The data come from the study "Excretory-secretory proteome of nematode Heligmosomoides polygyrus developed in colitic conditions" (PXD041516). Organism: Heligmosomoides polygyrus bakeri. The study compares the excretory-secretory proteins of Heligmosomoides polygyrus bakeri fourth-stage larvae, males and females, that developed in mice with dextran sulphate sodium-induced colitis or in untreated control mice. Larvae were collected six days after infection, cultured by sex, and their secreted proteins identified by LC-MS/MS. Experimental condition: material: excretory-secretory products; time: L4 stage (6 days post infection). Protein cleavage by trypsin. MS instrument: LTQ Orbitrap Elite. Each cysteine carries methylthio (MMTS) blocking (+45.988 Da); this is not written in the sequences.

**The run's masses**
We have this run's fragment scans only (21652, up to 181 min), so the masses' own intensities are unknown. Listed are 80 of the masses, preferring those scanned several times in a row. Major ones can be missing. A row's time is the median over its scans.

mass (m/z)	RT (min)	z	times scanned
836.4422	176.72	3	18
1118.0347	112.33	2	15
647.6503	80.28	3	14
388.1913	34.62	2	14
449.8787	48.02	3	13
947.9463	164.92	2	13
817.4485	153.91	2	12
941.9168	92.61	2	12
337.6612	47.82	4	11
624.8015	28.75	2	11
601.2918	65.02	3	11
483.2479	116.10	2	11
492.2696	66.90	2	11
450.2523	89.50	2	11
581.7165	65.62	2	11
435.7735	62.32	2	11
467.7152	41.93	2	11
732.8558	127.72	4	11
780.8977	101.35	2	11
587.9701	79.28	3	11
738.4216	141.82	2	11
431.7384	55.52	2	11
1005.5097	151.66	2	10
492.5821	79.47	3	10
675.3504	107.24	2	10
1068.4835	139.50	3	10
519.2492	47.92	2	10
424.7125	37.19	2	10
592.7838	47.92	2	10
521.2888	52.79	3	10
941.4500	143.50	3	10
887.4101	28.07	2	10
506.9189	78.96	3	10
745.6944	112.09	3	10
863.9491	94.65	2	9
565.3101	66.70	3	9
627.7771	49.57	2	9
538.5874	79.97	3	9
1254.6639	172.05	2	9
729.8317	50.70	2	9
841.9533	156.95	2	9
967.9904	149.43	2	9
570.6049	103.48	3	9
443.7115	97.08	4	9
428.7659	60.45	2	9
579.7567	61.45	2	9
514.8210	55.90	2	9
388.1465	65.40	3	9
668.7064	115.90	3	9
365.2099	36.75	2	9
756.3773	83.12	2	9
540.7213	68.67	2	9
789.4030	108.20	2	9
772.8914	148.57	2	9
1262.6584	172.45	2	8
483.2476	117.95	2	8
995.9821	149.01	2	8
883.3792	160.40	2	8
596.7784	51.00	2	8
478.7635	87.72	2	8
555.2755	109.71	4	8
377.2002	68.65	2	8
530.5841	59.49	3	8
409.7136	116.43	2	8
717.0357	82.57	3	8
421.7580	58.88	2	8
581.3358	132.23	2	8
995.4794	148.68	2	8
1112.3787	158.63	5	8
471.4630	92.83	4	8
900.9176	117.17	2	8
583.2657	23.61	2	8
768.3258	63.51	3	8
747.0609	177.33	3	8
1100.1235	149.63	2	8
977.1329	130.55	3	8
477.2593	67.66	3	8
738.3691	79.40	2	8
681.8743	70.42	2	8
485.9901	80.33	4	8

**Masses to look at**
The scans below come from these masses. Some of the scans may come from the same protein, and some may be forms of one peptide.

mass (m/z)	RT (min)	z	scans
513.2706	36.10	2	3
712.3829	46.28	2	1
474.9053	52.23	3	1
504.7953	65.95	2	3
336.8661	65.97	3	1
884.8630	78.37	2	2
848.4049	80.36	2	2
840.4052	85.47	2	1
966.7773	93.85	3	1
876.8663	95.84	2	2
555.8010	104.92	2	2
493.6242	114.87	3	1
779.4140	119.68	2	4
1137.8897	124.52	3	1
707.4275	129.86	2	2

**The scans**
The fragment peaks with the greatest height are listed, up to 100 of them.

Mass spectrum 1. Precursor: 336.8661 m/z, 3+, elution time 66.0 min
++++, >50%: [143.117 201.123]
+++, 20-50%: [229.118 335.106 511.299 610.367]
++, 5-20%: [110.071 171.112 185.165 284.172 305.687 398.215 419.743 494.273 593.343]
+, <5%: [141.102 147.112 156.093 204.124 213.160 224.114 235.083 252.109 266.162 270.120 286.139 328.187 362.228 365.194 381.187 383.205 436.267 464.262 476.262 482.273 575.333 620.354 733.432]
Fragment ions: immonium H at 110.071, a2 at 143.117, y1 at 147.112, b2 at 171.112, internal IV-28 at 185.165, internal ID-28 at 201.123, internal IV at 213.160, internal NH-28 at 224.114, internal ID at 229.118, internal NH at 252.109, y2-18 at 266.162, y2 at 284.172, b3 at 286.139, y5^2+ at 305.687, internal DIV at 328.187, y6^2+ at 362.228, internal LNH at 365.194, y3-17 at 381.187, y3 at 398.215, y7^2+ at 419.743, internal VLNH at 464.262, y4-17 at 494.273, y4 at 511.299, y5-17 at 593.343, y5 at 610.367
Possible sequences: {"GIDIVLNHK": "99%"}

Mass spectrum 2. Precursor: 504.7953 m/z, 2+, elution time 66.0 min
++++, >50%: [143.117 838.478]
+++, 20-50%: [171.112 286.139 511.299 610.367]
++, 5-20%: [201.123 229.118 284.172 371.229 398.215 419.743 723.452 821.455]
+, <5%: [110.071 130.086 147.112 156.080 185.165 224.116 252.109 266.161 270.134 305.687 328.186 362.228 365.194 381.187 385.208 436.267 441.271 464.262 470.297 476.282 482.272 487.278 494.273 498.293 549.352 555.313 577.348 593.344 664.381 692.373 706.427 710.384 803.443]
The same neutral mass as scan 1, in a different charge state and at about the same time. Shared peaks include scan 1's y1, y2, y3, y4, y5, y5^2+, y6^2+ and y7^2+.
Fragment ions: immonium H at 110.071, y1-17 at 130.086, a2 at 143.117, y1 at 147.112, b2 at 171.112, internal ID-28 at 201.123, internal NH-28 at 224.116, internal ID at 229.118, internal NH at 252.109, y2-18 at 266.161, y2 at 284.172, b3 at 286.139, y5^2+ at 305.687, internal DIV at 328.186, y6^2+ at 362.228, internal LNH at 365.194, y3-17 at 381.187, y3 at 398.215, y7^2+ at 419.743, internal IDIV at 441.271, internal VLNH at 464.262, a5 at 470.297, y8^2+ at 476.282, y4-17 at 494.273, b5 at 498.293, y4 at 511.299, y5-17 at 593.344, y5 at 610.367, y6-17 at 706.427, y6 at 723.452, y7-17 at 821.455, y7 at 838.478
Possible sequences: {"GIDIVLNHK": "99%"}

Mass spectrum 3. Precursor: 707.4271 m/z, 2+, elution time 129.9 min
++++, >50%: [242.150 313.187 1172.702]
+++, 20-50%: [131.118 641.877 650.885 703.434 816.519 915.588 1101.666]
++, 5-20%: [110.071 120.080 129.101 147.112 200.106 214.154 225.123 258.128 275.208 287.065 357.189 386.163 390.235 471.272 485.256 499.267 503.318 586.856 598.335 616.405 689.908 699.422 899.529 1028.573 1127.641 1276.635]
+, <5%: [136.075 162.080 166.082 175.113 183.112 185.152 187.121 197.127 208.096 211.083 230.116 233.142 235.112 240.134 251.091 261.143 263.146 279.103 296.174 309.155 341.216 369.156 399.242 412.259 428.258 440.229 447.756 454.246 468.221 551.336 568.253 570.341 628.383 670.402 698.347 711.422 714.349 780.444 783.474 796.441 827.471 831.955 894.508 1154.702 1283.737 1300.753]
Fragment ions: y1-18 at 129.101, y1 at 147.112, a2 at 214.154, b2-17 at 225.123, b2 at 242.150, y2 at 275.208, b3 at 313.187, internal AWV at 357.189, y3 at 390.235, internal WVL at 399.242, a4 at 471.272, b4 at 499.267, y4 at 503.318, y9^2+ at 551.336, a5 at 570.341, y10^2+ at 586.856, b5 at 598.335, y5 at 616.405, y11-18^2+ at 641.877, y11^2+ at 650.885, y6 at 703.434, b6 at 711.422, b7-18 at 780.444, y7 at 816.519, b8-17 at 894.508, y8 at 915.588, y9 at 1101.666, y10-18 at 1154.702, y10 at 1172.702, y11-17 at 1283.737, y11 at 1300.753
Possible sequences: {"IQAWVLSLLDKK": "99%"}

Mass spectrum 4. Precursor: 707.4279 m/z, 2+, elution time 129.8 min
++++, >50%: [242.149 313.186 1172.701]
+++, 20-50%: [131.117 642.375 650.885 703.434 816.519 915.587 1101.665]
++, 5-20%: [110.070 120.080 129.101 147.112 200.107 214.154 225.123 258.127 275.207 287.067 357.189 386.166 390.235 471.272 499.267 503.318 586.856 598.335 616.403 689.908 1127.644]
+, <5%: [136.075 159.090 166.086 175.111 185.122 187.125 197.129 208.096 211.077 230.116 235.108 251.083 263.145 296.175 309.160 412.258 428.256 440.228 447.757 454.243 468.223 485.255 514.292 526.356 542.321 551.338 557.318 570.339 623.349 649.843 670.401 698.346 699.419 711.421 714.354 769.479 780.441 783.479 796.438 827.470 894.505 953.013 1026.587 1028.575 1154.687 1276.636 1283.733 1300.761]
Same precursor as scan 3 and at about the same time. Recurring here: scan 3's y7, y8, y9, y9^2+, y10, y10^2+, y11 and y11^2+.
Fragment ions: y1-18 at 129.101, y1 at 147.112, immonium W at 159.090, a2 at 214.154, b2-17 at 225.123, b2 at 242.149, y2 at 275.207, b3 at 313.186, internal AWV at 357.189, y3 at 390.235, a4 at 471.272, b4 at 499.267, y4 at 503.318, y9^2+ at 551.338, a5 at 570.339, y10^2+ at 586.856, b5 at 598.335, y5 at 616.403, y11-17^2+ at 642.375, y11^2+ at 650.885, y6 at 703.434, b6 at 711.421, b7-18 at 780.441, y7 at 816.519, b8-17 at 894.505, y8 at 915.587, y9 at 1101.665, y10-18 at 1154.687, y10 at 1172.701, y11-17 at 1283.733, y11 at 1300.761
Possible sequences: {"IQAWVLSLLDKK": "99%"}
Probably co-isolated: HCVESLATVPVGR, 2+, precursor 707.35. Ions: y7 at 699.419, y10 at 1028.575, y11 at 1127.644, y12 at 1276.636

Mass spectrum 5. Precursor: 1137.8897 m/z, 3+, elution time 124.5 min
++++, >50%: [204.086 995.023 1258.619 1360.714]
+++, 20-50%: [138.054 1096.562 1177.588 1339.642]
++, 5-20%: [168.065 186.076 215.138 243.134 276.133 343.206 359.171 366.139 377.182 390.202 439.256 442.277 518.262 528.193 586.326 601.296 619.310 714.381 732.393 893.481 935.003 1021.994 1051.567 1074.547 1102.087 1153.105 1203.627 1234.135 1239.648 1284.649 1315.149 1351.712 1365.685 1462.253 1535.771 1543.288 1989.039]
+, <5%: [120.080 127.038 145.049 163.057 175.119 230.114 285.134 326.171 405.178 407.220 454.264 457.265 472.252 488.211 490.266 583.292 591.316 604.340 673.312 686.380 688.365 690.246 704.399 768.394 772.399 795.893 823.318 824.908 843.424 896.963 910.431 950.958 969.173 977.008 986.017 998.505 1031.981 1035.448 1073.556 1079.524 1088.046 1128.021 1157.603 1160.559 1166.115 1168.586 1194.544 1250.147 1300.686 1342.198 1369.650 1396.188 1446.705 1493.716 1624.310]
Fragment ions: immonium F at 120.080, HexNAc fragment oxonium at 138.054, HexNAc-2H2O oxonium at 168.065, y1 at 175.119, HexNAc-H2O oxonium at 186.076, HexNAc oxonium at 204.086, a2 at 215.138, internal QT at 230.114, b2 at 243.134, internal FQ at 276.133, y3 at 343.206, internal FQT-18 at 359.171, HexHexNAc oxonium at 366.139, internal FQT at 377.182, b3 at 390.202, internal EFQ at 405.178, y4 at 442.277, internal PVGSL at 454.264, a4 at 490.266, b4 at 518.262, Hex2HexNAc oxonium at 528.193, a5 at 591.316, b5-18 at 601.296, b5 at 619.310, a6 at 704.399, b6-18 at 714.381, b6 at 732.393, y7 at 772.399, y17^2+ at 893.481, Y1^2+ at 1360.714, Y2^2+ at 1462.253, Y3^2+ at 1543.288, Y4^2+ at 1624.310
Possible sequences: {"LEFQTLPVGSLPHLN(+892.32)VTNDVPAR at M+2": "90%"}

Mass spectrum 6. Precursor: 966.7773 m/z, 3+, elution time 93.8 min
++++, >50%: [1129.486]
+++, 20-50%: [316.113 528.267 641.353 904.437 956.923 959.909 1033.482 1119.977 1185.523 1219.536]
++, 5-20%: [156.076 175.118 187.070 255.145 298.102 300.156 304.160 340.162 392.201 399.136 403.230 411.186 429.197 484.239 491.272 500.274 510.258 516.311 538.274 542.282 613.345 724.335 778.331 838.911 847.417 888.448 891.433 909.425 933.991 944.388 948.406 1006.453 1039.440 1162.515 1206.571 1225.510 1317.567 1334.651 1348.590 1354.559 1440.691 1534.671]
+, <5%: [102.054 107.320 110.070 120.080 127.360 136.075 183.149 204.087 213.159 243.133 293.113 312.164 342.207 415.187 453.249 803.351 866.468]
Fragment ions: a1 at 102.054, y1 at 175.118, b2 at 187.070, internal IV at 213.159, internal EI at 243.133, b3-18 at 298.102, internal GEI at 300.156, y2 at 304.160, b3 at 316.113, internal PGAN at 340.162, y3 at 403.230, b4-18 at 411.186, b4 at 429.197, a5 at 500.274, b5-18 at 510.258, y4 at 516.311, b5 at 528.267, b6 at 641.353, y7 at 847.417, b9 at 866.468, y8 at 904.437, y18^2+ at 959.909, y9 at 1033.482, y22^2+ at 1129.486, y10 at 1162.515, y11 at 1219.536, y12 at 1348.590, y14 at 1534.671
Possible sequences: {"EGEIVLPGANPSAEGEEGEEGSDEIVER": "99%"}

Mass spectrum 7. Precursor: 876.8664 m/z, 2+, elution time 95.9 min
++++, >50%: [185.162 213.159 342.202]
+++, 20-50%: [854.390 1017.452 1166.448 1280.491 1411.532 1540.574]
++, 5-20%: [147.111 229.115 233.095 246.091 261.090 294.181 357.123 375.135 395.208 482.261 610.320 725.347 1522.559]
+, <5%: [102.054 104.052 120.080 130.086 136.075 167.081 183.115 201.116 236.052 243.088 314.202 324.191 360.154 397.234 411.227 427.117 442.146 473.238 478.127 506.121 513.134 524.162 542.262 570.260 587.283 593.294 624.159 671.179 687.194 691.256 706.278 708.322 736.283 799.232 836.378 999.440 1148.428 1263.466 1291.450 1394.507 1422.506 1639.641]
Fragment ions: immonium E at 102.054, immonium M at 104.052, immonium F at 120.080, y1-17 at 130.086, immonium Y at 136.075, y1 at 147.111, a2 at 185.162, b2 at 213.159, internal EM-28 at 233.095, internal MN at 246.091, internal EM at 261.090, y2 at 294.181, b3-18 at 324.191, b3 at 342.202, internal EMN-18 at 357.123, internal EMN at 375.135, b4 at 473.238, y4 at 482.261, b5-17 at 570.260, b5 at 587.283, y5-17 at 593.294, y5 at 610.320, y6-17 at 708.322, y6 at 725.347, b6 at 736.283, y7-18 at 836.378, y7 at 854.390, y8-18 at 999.440, y8 at 1017.452, y9-18 at 1148.428, y9 at 1166.448, y10-17 at 1263.466, y10 at 1280.491, y11-17 at 1394.507, y11 at 1411.532, y12-18 at 1522.559, y12 at 1540.574, y13 at 1639.641
Possible sequences: {"LVEMNCYEDQSTFK": "99%"}

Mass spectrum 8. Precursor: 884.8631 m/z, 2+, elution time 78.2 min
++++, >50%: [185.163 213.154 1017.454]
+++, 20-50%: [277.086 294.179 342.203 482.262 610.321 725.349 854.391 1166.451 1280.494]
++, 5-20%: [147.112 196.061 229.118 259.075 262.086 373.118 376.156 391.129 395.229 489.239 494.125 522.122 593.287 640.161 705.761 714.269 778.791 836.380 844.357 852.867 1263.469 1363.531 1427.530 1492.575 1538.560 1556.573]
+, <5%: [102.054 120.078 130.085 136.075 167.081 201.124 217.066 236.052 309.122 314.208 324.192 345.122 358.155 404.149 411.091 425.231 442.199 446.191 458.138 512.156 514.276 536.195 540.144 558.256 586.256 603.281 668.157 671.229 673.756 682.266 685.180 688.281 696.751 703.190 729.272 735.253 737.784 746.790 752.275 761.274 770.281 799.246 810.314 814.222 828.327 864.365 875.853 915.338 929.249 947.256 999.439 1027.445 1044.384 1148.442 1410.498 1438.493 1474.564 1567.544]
Compared with scan 7, this peptide measures about 15.99 Da heavier. Shared peaks include that scan's y2, y4, y5, y6, y7, y8, y9 and y10. Moved by the same mass: that scan's b4 to 489.239, b5 to 603.281, b6 to 752.275, y11 to 1427.530, y12 to 1556.573.
Fragment ions: immonium E at 102.054, y1-17 at 130.085, immonium Y at 136.075, y1 at 147.112, a2 at 185.163, internal VE-28 at 201.124, internal VE at 229.118, internal EM(+15.99)-18 at 259.075, internal M(+15.99)N at 262.086, internal EM(+15.99) at 277.086, y2 at 294.179, a3 at 314.208, b3-18 at 324.192, b3 at 342.203, internal EM(+15.99)N-18 at 373.118, internal VEM(+15.99) at 376.156, internal EM(+15.99)N at 391.129, y3 at 395.229, y4 at 482.262, b4 at 489.239, b5-17 at 586.256, b5 at 603.281, y5 at 610.321, y11-64^2+ at 682.266, b6-64 at 688.281, y11-17^2+ at 705.761, y11^2+ at 714.269, y6 at 725.349, b6-17 at 735.253, y12-64^2+ at 746.790, b6 at 752.275, y12-17^2+ at 770.281, y12^2+ at 778.791, y13^2+ at 828.327, y7-18 at 836.380, precursor-64^2+ at 852.867, y7 at 854.391, precursor-18^2+ at 875.853, b7 at 915.338, y8-18 at 999.439, y8 at 1017.454, b8 at 1044.384, y9-18 at 1148.442, y9 at 1166.451, y10-17 at 1263.469, y10 at 1280.494, y11-64 at 1363.531, y11-17 at 1410.498, y11 at 1427.530, y12-64 at 1492.575, y12-18 at 1538.560, y12 at 1556.573
Possible sequences: {"LVEM(+15.99)NCYEDQSTFK": "99%"}

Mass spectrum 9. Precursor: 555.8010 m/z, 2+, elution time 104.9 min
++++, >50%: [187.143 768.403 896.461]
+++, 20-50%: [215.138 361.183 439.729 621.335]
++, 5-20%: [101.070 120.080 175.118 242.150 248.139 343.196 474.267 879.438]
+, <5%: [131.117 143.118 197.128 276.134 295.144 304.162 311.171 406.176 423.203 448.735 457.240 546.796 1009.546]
Fragment ions: immonium Q at 101.070, immonium F at 120.080, y1 at 175.118, a2 at 187.143, b2-18 at 197.128, b2 at 215.138, internal LQ at 242.150, internal QF-28 at 248.139, internal QF at 276.134, internal FF at 295.144, y2 at 304.162, y5^2+ at 311.171, b3 at 343.196, y3 at 361.183, internal QFF at 423.203, y7-18^2+ at 439.729, y7^2+ at 448.735, y4-17 at 457.240, y4 at 474.267, precursor-18^2+ at 546.796, y5 at 621.335, y6 at 768.403, y7-17 at 879.438, y7 at 896.461, y8 at 1009.546
Possible sequences: {"TLQFFIGER": "99%"}

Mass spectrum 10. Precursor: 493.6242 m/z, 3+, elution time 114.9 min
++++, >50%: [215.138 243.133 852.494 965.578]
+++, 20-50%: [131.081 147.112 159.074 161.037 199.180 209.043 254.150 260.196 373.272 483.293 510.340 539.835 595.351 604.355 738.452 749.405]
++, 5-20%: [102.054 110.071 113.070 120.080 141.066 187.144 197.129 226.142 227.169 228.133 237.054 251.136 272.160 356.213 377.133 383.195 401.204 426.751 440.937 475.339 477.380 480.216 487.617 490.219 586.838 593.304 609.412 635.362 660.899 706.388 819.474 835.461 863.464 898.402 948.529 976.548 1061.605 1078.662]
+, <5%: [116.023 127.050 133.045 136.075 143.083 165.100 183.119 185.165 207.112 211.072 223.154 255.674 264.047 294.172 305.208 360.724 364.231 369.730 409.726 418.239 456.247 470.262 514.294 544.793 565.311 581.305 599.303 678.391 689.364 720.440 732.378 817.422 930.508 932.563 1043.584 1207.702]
Fragment ions: immonium E at 102.054, immonium H at 110.071, a2 at 131.081, b2-18 at 141.066, y1 at 147.112, b2 at 159.074, y3^2+ at 187.144, internal TI-18 at 197.129, internal TI at 215.138, internal LN at 228.133, internal IE at 243.133, b3-18 at 254.150, y4^2+ at 255.674, y2 at 260.196, b3 at 272.160, y5^2+ at 305.208, y6-18^2+ at 360.724, y6^2+ at 369.730, b4-18 at 383.195, b4 at 401.204, y7-17^2+ at 418.239, y7^2+ at 426.751, y11^3+ at 440.937, internal LNEV at 456.247, internal EILN at 470.262, y8^2+ at 483.293, precursor-18^3+ at 487.617, y4 at 510.340, y9^2+ at 539.835, b10-18^2+ at 544.793, y10-18^2+ at 595.351, y10^2+ at 604.355, y5 at 609.412, y11^2+ at 660.899, y6-18 at 720.440, y6 at 738.452, y7-17 at 835.461, y7 at 852.494, y8 at 965.578, y9 at 1078.662, y10 at 1207.702
Possible sequences: {"GTIEILNEVHLIK": "99%"}

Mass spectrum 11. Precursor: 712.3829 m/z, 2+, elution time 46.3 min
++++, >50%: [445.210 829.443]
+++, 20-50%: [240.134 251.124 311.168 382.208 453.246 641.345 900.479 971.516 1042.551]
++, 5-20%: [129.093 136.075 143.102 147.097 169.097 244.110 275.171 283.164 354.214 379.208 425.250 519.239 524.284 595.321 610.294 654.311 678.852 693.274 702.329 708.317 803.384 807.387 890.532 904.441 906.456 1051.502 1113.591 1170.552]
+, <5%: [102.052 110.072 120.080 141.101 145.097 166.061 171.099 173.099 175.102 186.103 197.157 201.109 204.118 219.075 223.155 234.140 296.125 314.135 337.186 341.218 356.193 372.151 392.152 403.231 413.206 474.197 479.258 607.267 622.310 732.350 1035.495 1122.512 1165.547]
Fragment ions: internal AP-28 at 141.101, internal AP at 169.097, b3 at 240.134, b4 at 311.168, a5 at 354.214, b5 at 382.208, a6 at 425.250, b6 at 453.246, b7 at 524.284, b8 at 595.321, y15^2+ at 641.345, y9 at 829.443, y10 at 900.479, y11 at 971.516, y12 at 1042.551, y13 at 1113.591
Possible sequences: {"AAPAAAAAPAAAAAETK": "90%"}

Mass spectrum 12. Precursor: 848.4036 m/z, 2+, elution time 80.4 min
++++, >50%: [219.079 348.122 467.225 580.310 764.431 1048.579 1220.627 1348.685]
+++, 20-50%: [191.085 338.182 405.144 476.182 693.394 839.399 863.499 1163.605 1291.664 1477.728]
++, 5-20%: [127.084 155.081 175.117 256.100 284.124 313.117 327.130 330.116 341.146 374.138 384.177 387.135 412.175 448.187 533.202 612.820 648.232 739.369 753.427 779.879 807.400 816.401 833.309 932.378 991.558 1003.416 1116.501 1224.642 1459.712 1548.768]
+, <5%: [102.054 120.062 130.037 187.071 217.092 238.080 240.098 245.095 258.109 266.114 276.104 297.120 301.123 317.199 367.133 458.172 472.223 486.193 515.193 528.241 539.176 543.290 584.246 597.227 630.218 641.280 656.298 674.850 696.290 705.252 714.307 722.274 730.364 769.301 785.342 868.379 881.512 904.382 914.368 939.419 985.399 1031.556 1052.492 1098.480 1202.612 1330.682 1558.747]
Fragment ions: immonium E at 102.054, b2-64 at 155.081, y1 at 175.117, internal EG at 187.071, a2 at 191.085, b2 at 219.079, internal AEG-18 at 240.098, internal AEG at 258.109, b3-64 at 284.124, b3-18 at 330.116, y2 at 338.182, b4-64 at 341.146, b3 at 348.122, b4-18 at 387.135, b4 at 405.144, a5 at 448.187, b5-18 at 458.172, y3 at 467.225, b5 at 476.182, b6-18 at 515.193, b6 at 533.202, y4 at 580.310, b7-18 at 630.218, b7 at 648.232, y13^2+ at 674.850, y5 at 693.394, b8 at 705.252, y14-18^2+ at 730.364, y14^2+ at 739.369, y6 at 764.431, precursor-64^2+ at 816.401, b9 at 833.309, precursor-18^2+ at 839.399, y7 at 863.499, b10-64 at 868.379, a10 at 904.382, b10-18 at 914.368, b10 at 932.378, b11-64 at 939.419, b11-18 at 985.399, y8 at 991.558, b11 at 1003.416, y9-17 at 1031.556, y9 at 1048.579, b12-18 at 1098.480, b12 at 1116.501, y10 at 1163.605, y11-18 at 1202.612, y11 at 1220.627, y12 at 1291.664, y13-18 at 1330.682, y13 at 1348.685, y14-18 at 1459.712, y14 at 1477.728, y15 at 1548.768
Possible sequences: {"M(+15.99)AEGAGDGQVAIIEYR": "99%"}

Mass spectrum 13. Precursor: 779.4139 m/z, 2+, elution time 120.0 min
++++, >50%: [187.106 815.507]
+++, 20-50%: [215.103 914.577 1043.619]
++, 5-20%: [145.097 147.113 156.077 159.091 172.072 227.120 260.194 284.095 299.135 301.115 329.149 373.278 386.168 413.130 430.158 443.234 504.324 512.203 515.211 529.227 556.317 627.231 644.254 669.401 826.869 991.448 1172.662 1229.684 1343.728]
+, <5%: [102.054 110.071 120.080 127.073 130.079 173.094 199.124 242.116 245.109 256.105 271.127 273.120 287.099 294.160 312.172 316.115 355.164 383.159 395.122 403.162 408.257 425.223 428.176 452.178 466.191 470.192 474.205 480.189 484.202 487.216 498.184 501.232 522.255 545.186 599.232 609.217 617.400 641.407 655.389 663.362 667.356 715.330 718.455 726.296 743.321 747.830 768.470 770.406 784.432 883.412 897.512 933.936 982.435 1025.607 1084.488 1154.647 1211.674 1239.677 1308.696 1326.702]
Fragment ions: immonium E at 102.054, y1 at 147.113, internal NG at 172.072, a2 at 187.106, b2 at 215.103, internal NGE at 301.115, internal GEE at 316.115, b3 at 329.149, y3 at 373.278, b4 at 386.168, y7^2+ at 408.257, internal NGEE at 430.158, internal PTLM at 443.234, a5 at 487.216, b5-17 at 498.184, y4 at 504.324, b5 at 515.211, internal PTLML at 556.317, b6-17 at 627.231, b6 at 644.254, y12-18^2+ at 663.362, internal PTLMLI at 669.401, a7 at 715.330, y6 at 718.455, b7-17 at 726.296, b7 at 743.321, precursor-18^2+ at 770.406, y7 at 815.507, y8 at 914.577, y9-18 at 1025.607, y9 at 1043.619, y10-18 at 1154.647, y10 at 1172.662, y11-18 at 1211.674, y11 at 1229.684, y12-17 at 1326.702, y12 at 1343.728
Possible sequences: {"DVNGEEVPTLMLIK": "99%"}

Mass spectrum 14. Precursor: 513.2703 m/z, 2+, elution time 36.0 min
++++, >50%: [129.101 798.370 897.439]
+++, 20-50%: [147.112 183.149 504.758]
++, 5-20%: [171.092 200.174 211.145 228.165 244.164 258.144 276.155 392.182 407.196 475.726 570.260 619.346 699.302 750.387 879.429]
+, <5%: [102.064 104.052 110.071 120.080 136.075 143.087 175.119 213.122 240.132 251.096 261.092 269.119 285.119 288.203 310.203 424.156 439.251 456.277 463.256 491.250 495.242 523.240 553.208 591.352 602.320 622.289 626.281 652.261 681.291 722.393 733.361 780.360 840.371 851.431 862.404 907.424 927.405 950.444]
Fragment ions: immonium M at 104.052, y1-18 at 129.101, immonium Y at 136.075, y1 at 147.112, a2 at 200.174, b2-17 at 211.145, y2-18 at 258.144, internal ME at 261.092, y2 at 276.155, internal VEY at 392.182, y3 at 407.196, internal EYM at 424.156, b4-17 at 439.251, b4 at 456.277, internal VVEY at 491.250, precursor-17^2+ at 504.758, y4 at 570.260, a5 at 591.352, b5-17 at 602.320, b5 at 619.346, y5-18 at 681.291, y5 at 699.302, a6 at 722.393, b6-17 at 733.361, b6 at 750.387, y6-18 at 780.360, y6 at 798.370, a7 at 851.431, b7-17 at 862.404, b7 at 879.429, y7 at 897.439
Possible sequences: {"KVVEYMEK": "99%"}

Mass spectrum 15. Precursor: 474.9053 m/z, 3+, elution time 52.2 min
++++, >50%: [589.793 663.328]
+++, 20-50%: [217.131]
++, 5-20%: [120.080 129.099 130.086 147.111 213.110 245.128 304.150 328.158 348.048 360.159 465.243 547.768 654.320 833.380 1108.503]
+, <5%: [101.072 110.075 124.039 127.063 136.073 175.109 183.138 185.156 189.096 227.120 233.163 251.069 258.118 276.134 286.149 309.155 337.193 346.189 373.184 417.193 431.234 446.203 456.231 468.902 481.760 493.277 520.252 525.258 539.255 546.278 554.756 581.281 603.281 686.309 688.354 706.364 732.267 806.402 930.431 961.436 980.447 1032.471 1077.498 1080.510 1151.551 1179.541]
Fragment ions: immonium Q at 101.072, immonium F at 120.080, y1-17 at 130.086, y1 at 147.111, a2 at 217.131, b2-18 at 227.120, b2 at 245.128, internal FQ at 276.134, internal ER at 286.149, b5^2+ at 309.155, internal SER at 373.184, precursor-18^3+ at 468.902, y8^2+ at 481.760, y4 at 493.277, internal FSER at 520.252, b9^2+ at 539.255, y9^2+ at 546.278, y10-17^2+ at 581.281, y10^2+ at 589.793, b10^2+ at 603.281, y11-18^2+ at 654.320, y11^2+ at 663.328, y7 at 806.402, b8 at 930.431, b9 at 1077.498
Possible sequences: {"PFSERPSEFQAK": "99%"}

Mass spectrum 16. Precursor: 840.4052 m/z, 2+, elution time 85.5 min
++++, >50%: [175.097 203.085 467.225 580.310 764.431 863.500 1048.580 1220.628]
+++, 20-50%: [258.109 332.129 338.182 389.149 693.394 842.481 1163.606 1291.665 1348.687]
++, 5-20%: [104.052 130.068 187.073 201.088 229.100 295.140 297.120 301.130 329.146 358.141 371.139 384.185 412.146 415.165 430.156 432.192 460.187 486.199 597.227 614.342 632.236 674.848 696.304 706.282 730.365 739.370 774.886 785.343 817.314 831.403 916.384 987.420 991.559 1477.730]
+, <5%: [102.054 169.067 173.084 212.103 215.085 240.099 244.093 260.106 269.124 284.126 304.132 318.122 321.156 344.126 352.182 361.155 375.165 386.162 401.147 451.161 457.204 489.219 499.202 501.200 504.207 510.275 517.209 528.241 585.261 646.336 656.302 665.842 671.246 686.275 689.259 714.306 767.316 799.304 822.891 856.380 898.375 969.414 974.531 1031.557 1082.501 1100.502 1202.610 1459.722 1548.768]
Against scan 12, the neutral mass is about 16.00 Da lighter. The peaks in common include that scan's y10, y11, y12, y13, y13^2+, y14, y14^2+ and y15. Shifted by that mass: that scan's b2 to 203.085, b3 to 332.129, b4 to 389.149, b5 to 460.187, b6 to 517.209.
Fragment ions: immonium E at 102.054, immonium M at 104.052, internal EG at 187.073, internal AE at 201.088, b2 at 203.085, internal AEG-18 at 240.099, internal AGD at 244.093, internal AEG at 258.109, a3 at 304.132, y2-17 at 321.156, internal AEGA at 329.146, b3 at 332.129, y2 at 338.182, a4 at 361.155, b4-18 at 371.139, b4 at 389.149, a5 at 432.192, b5 at 460.187, y3 at 467.225, b6-18 at 499.202, b6 at 517.209, y4 at 580.310, b7 at 632.236, y12^2+ at 646.336, y13-18^2+ at 665.842, b8-18 at 671.246, y13^2+ at 674.848, b8 at 689.259, y5 at 693.394, y14-18^2+ at 730.365, y14^2+ at 739.370, y6 at 764.431, y15^2+ at 774.886, b9-18 at 799.304, b9 at 817.314, precursor-18^2+ at 831.403, y7 at 863.500, b10-18 at 898.375, b10 at 916.384, b11-18 at 969.414, y8-17 at 974.531, b11 at 987.420, y8 at 991.559, y9-17 at 1031.557, y9 at 1048.580, b12-18 at 1082.501, b12 at 1100.502, y10 at 1163.606, y11-18 at 1202.610, y11 at 1220.628, y12 at 1291.665, y13 at 1348.687, y14-18 at 1459.722, y14 at 1477.730, y15 at 1548.768
Possible sequences: {"MAEGAGDGQVAIIEYR": "99%"}

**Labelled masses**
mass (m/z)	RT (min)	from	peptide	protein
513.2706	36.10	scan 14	KVVEYMEK	Large ribosomal subunit protein uL10 (A0A183F257)
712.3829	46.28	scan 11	AAPAAAAAPAAAAAETK	Large ribosomal subunit protein uL10 (A0A183F257)
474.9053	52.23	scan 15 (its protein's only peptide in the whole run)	PFSERPSEFQAK	Apple domain-containing protein (A0A183FE94) (rests on one peptide)
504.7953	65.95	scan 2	GIDIVLNHK	Large ribosomal subunit protein uL10 (A0A183F257)
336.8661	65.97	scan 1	GIDIVLNHK	Large ribosomal subunit protein uL10 (A0A183F257)
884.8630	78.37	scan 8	LVEM(+15.99)NCYEDQSTFK	Large ribosomal subunit protein uL10 (A0A183F257)
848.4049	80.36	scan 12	M(+15.99)AEGAGDGQVAIIEYR	Large ribosomal subunit protein uL10 (A0A183F257)
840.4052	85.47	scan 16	MAEGAGDGQVAIIEYR	Large ribosomal subunit protein uL10 (A0A183F257)
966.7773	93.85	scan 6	EGEIVLPGANPSAEGEEGEEGSDEIVER	Large ribosomal subunit protein uL10 (A0A183F257)
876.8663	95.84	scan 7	LVEMNCYEDQSTFK	Large ribosomal subunit protein uL10 (A0A183F257)
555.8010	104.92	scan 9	TLQFFIGER	Large ribosomal subunit protein uL10 (A0A183F257)
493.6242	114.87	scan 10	GTIEILNEVHLIK	Large ribosomal subunit protein uL10 (A0A183F257)
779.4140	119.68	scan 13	DVNGEEVPTLMLIK	Large ribosomal subunit protein uL10 (A0A183F257)
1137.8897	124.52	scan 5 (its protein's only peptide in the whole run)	LEFQTLPVGSLPHLN(+892.32)VTNDVPAR at M+2	Apple domain-containing protein (A0A183FE94) (rests on one peptide)
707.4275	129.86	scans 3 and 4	IQAWVLSLLDKK	Large ribosomal subunit protein uL10 (A0A183F257)

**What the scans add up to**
- Scans 1, 2, 3, 4, 6, 7, 8, 9, 10, 11, 12, 13, 14 and 16: 10 peptides of Large ribosomal subunit protein uL10 (HPBE_LOCUS182, A0A183F257). These scans cover residues 150-162, 279-295, 369-419, 428-435, 450-461 and 465-503 of its 511 residues.
- Scans 5 and 15: 2 peptides of Apple domain-containing protein (HPBE_LOCUS4672, A0A183FE94). These scans cover residues 924-935 and 3901-3923 of its 4002 residues.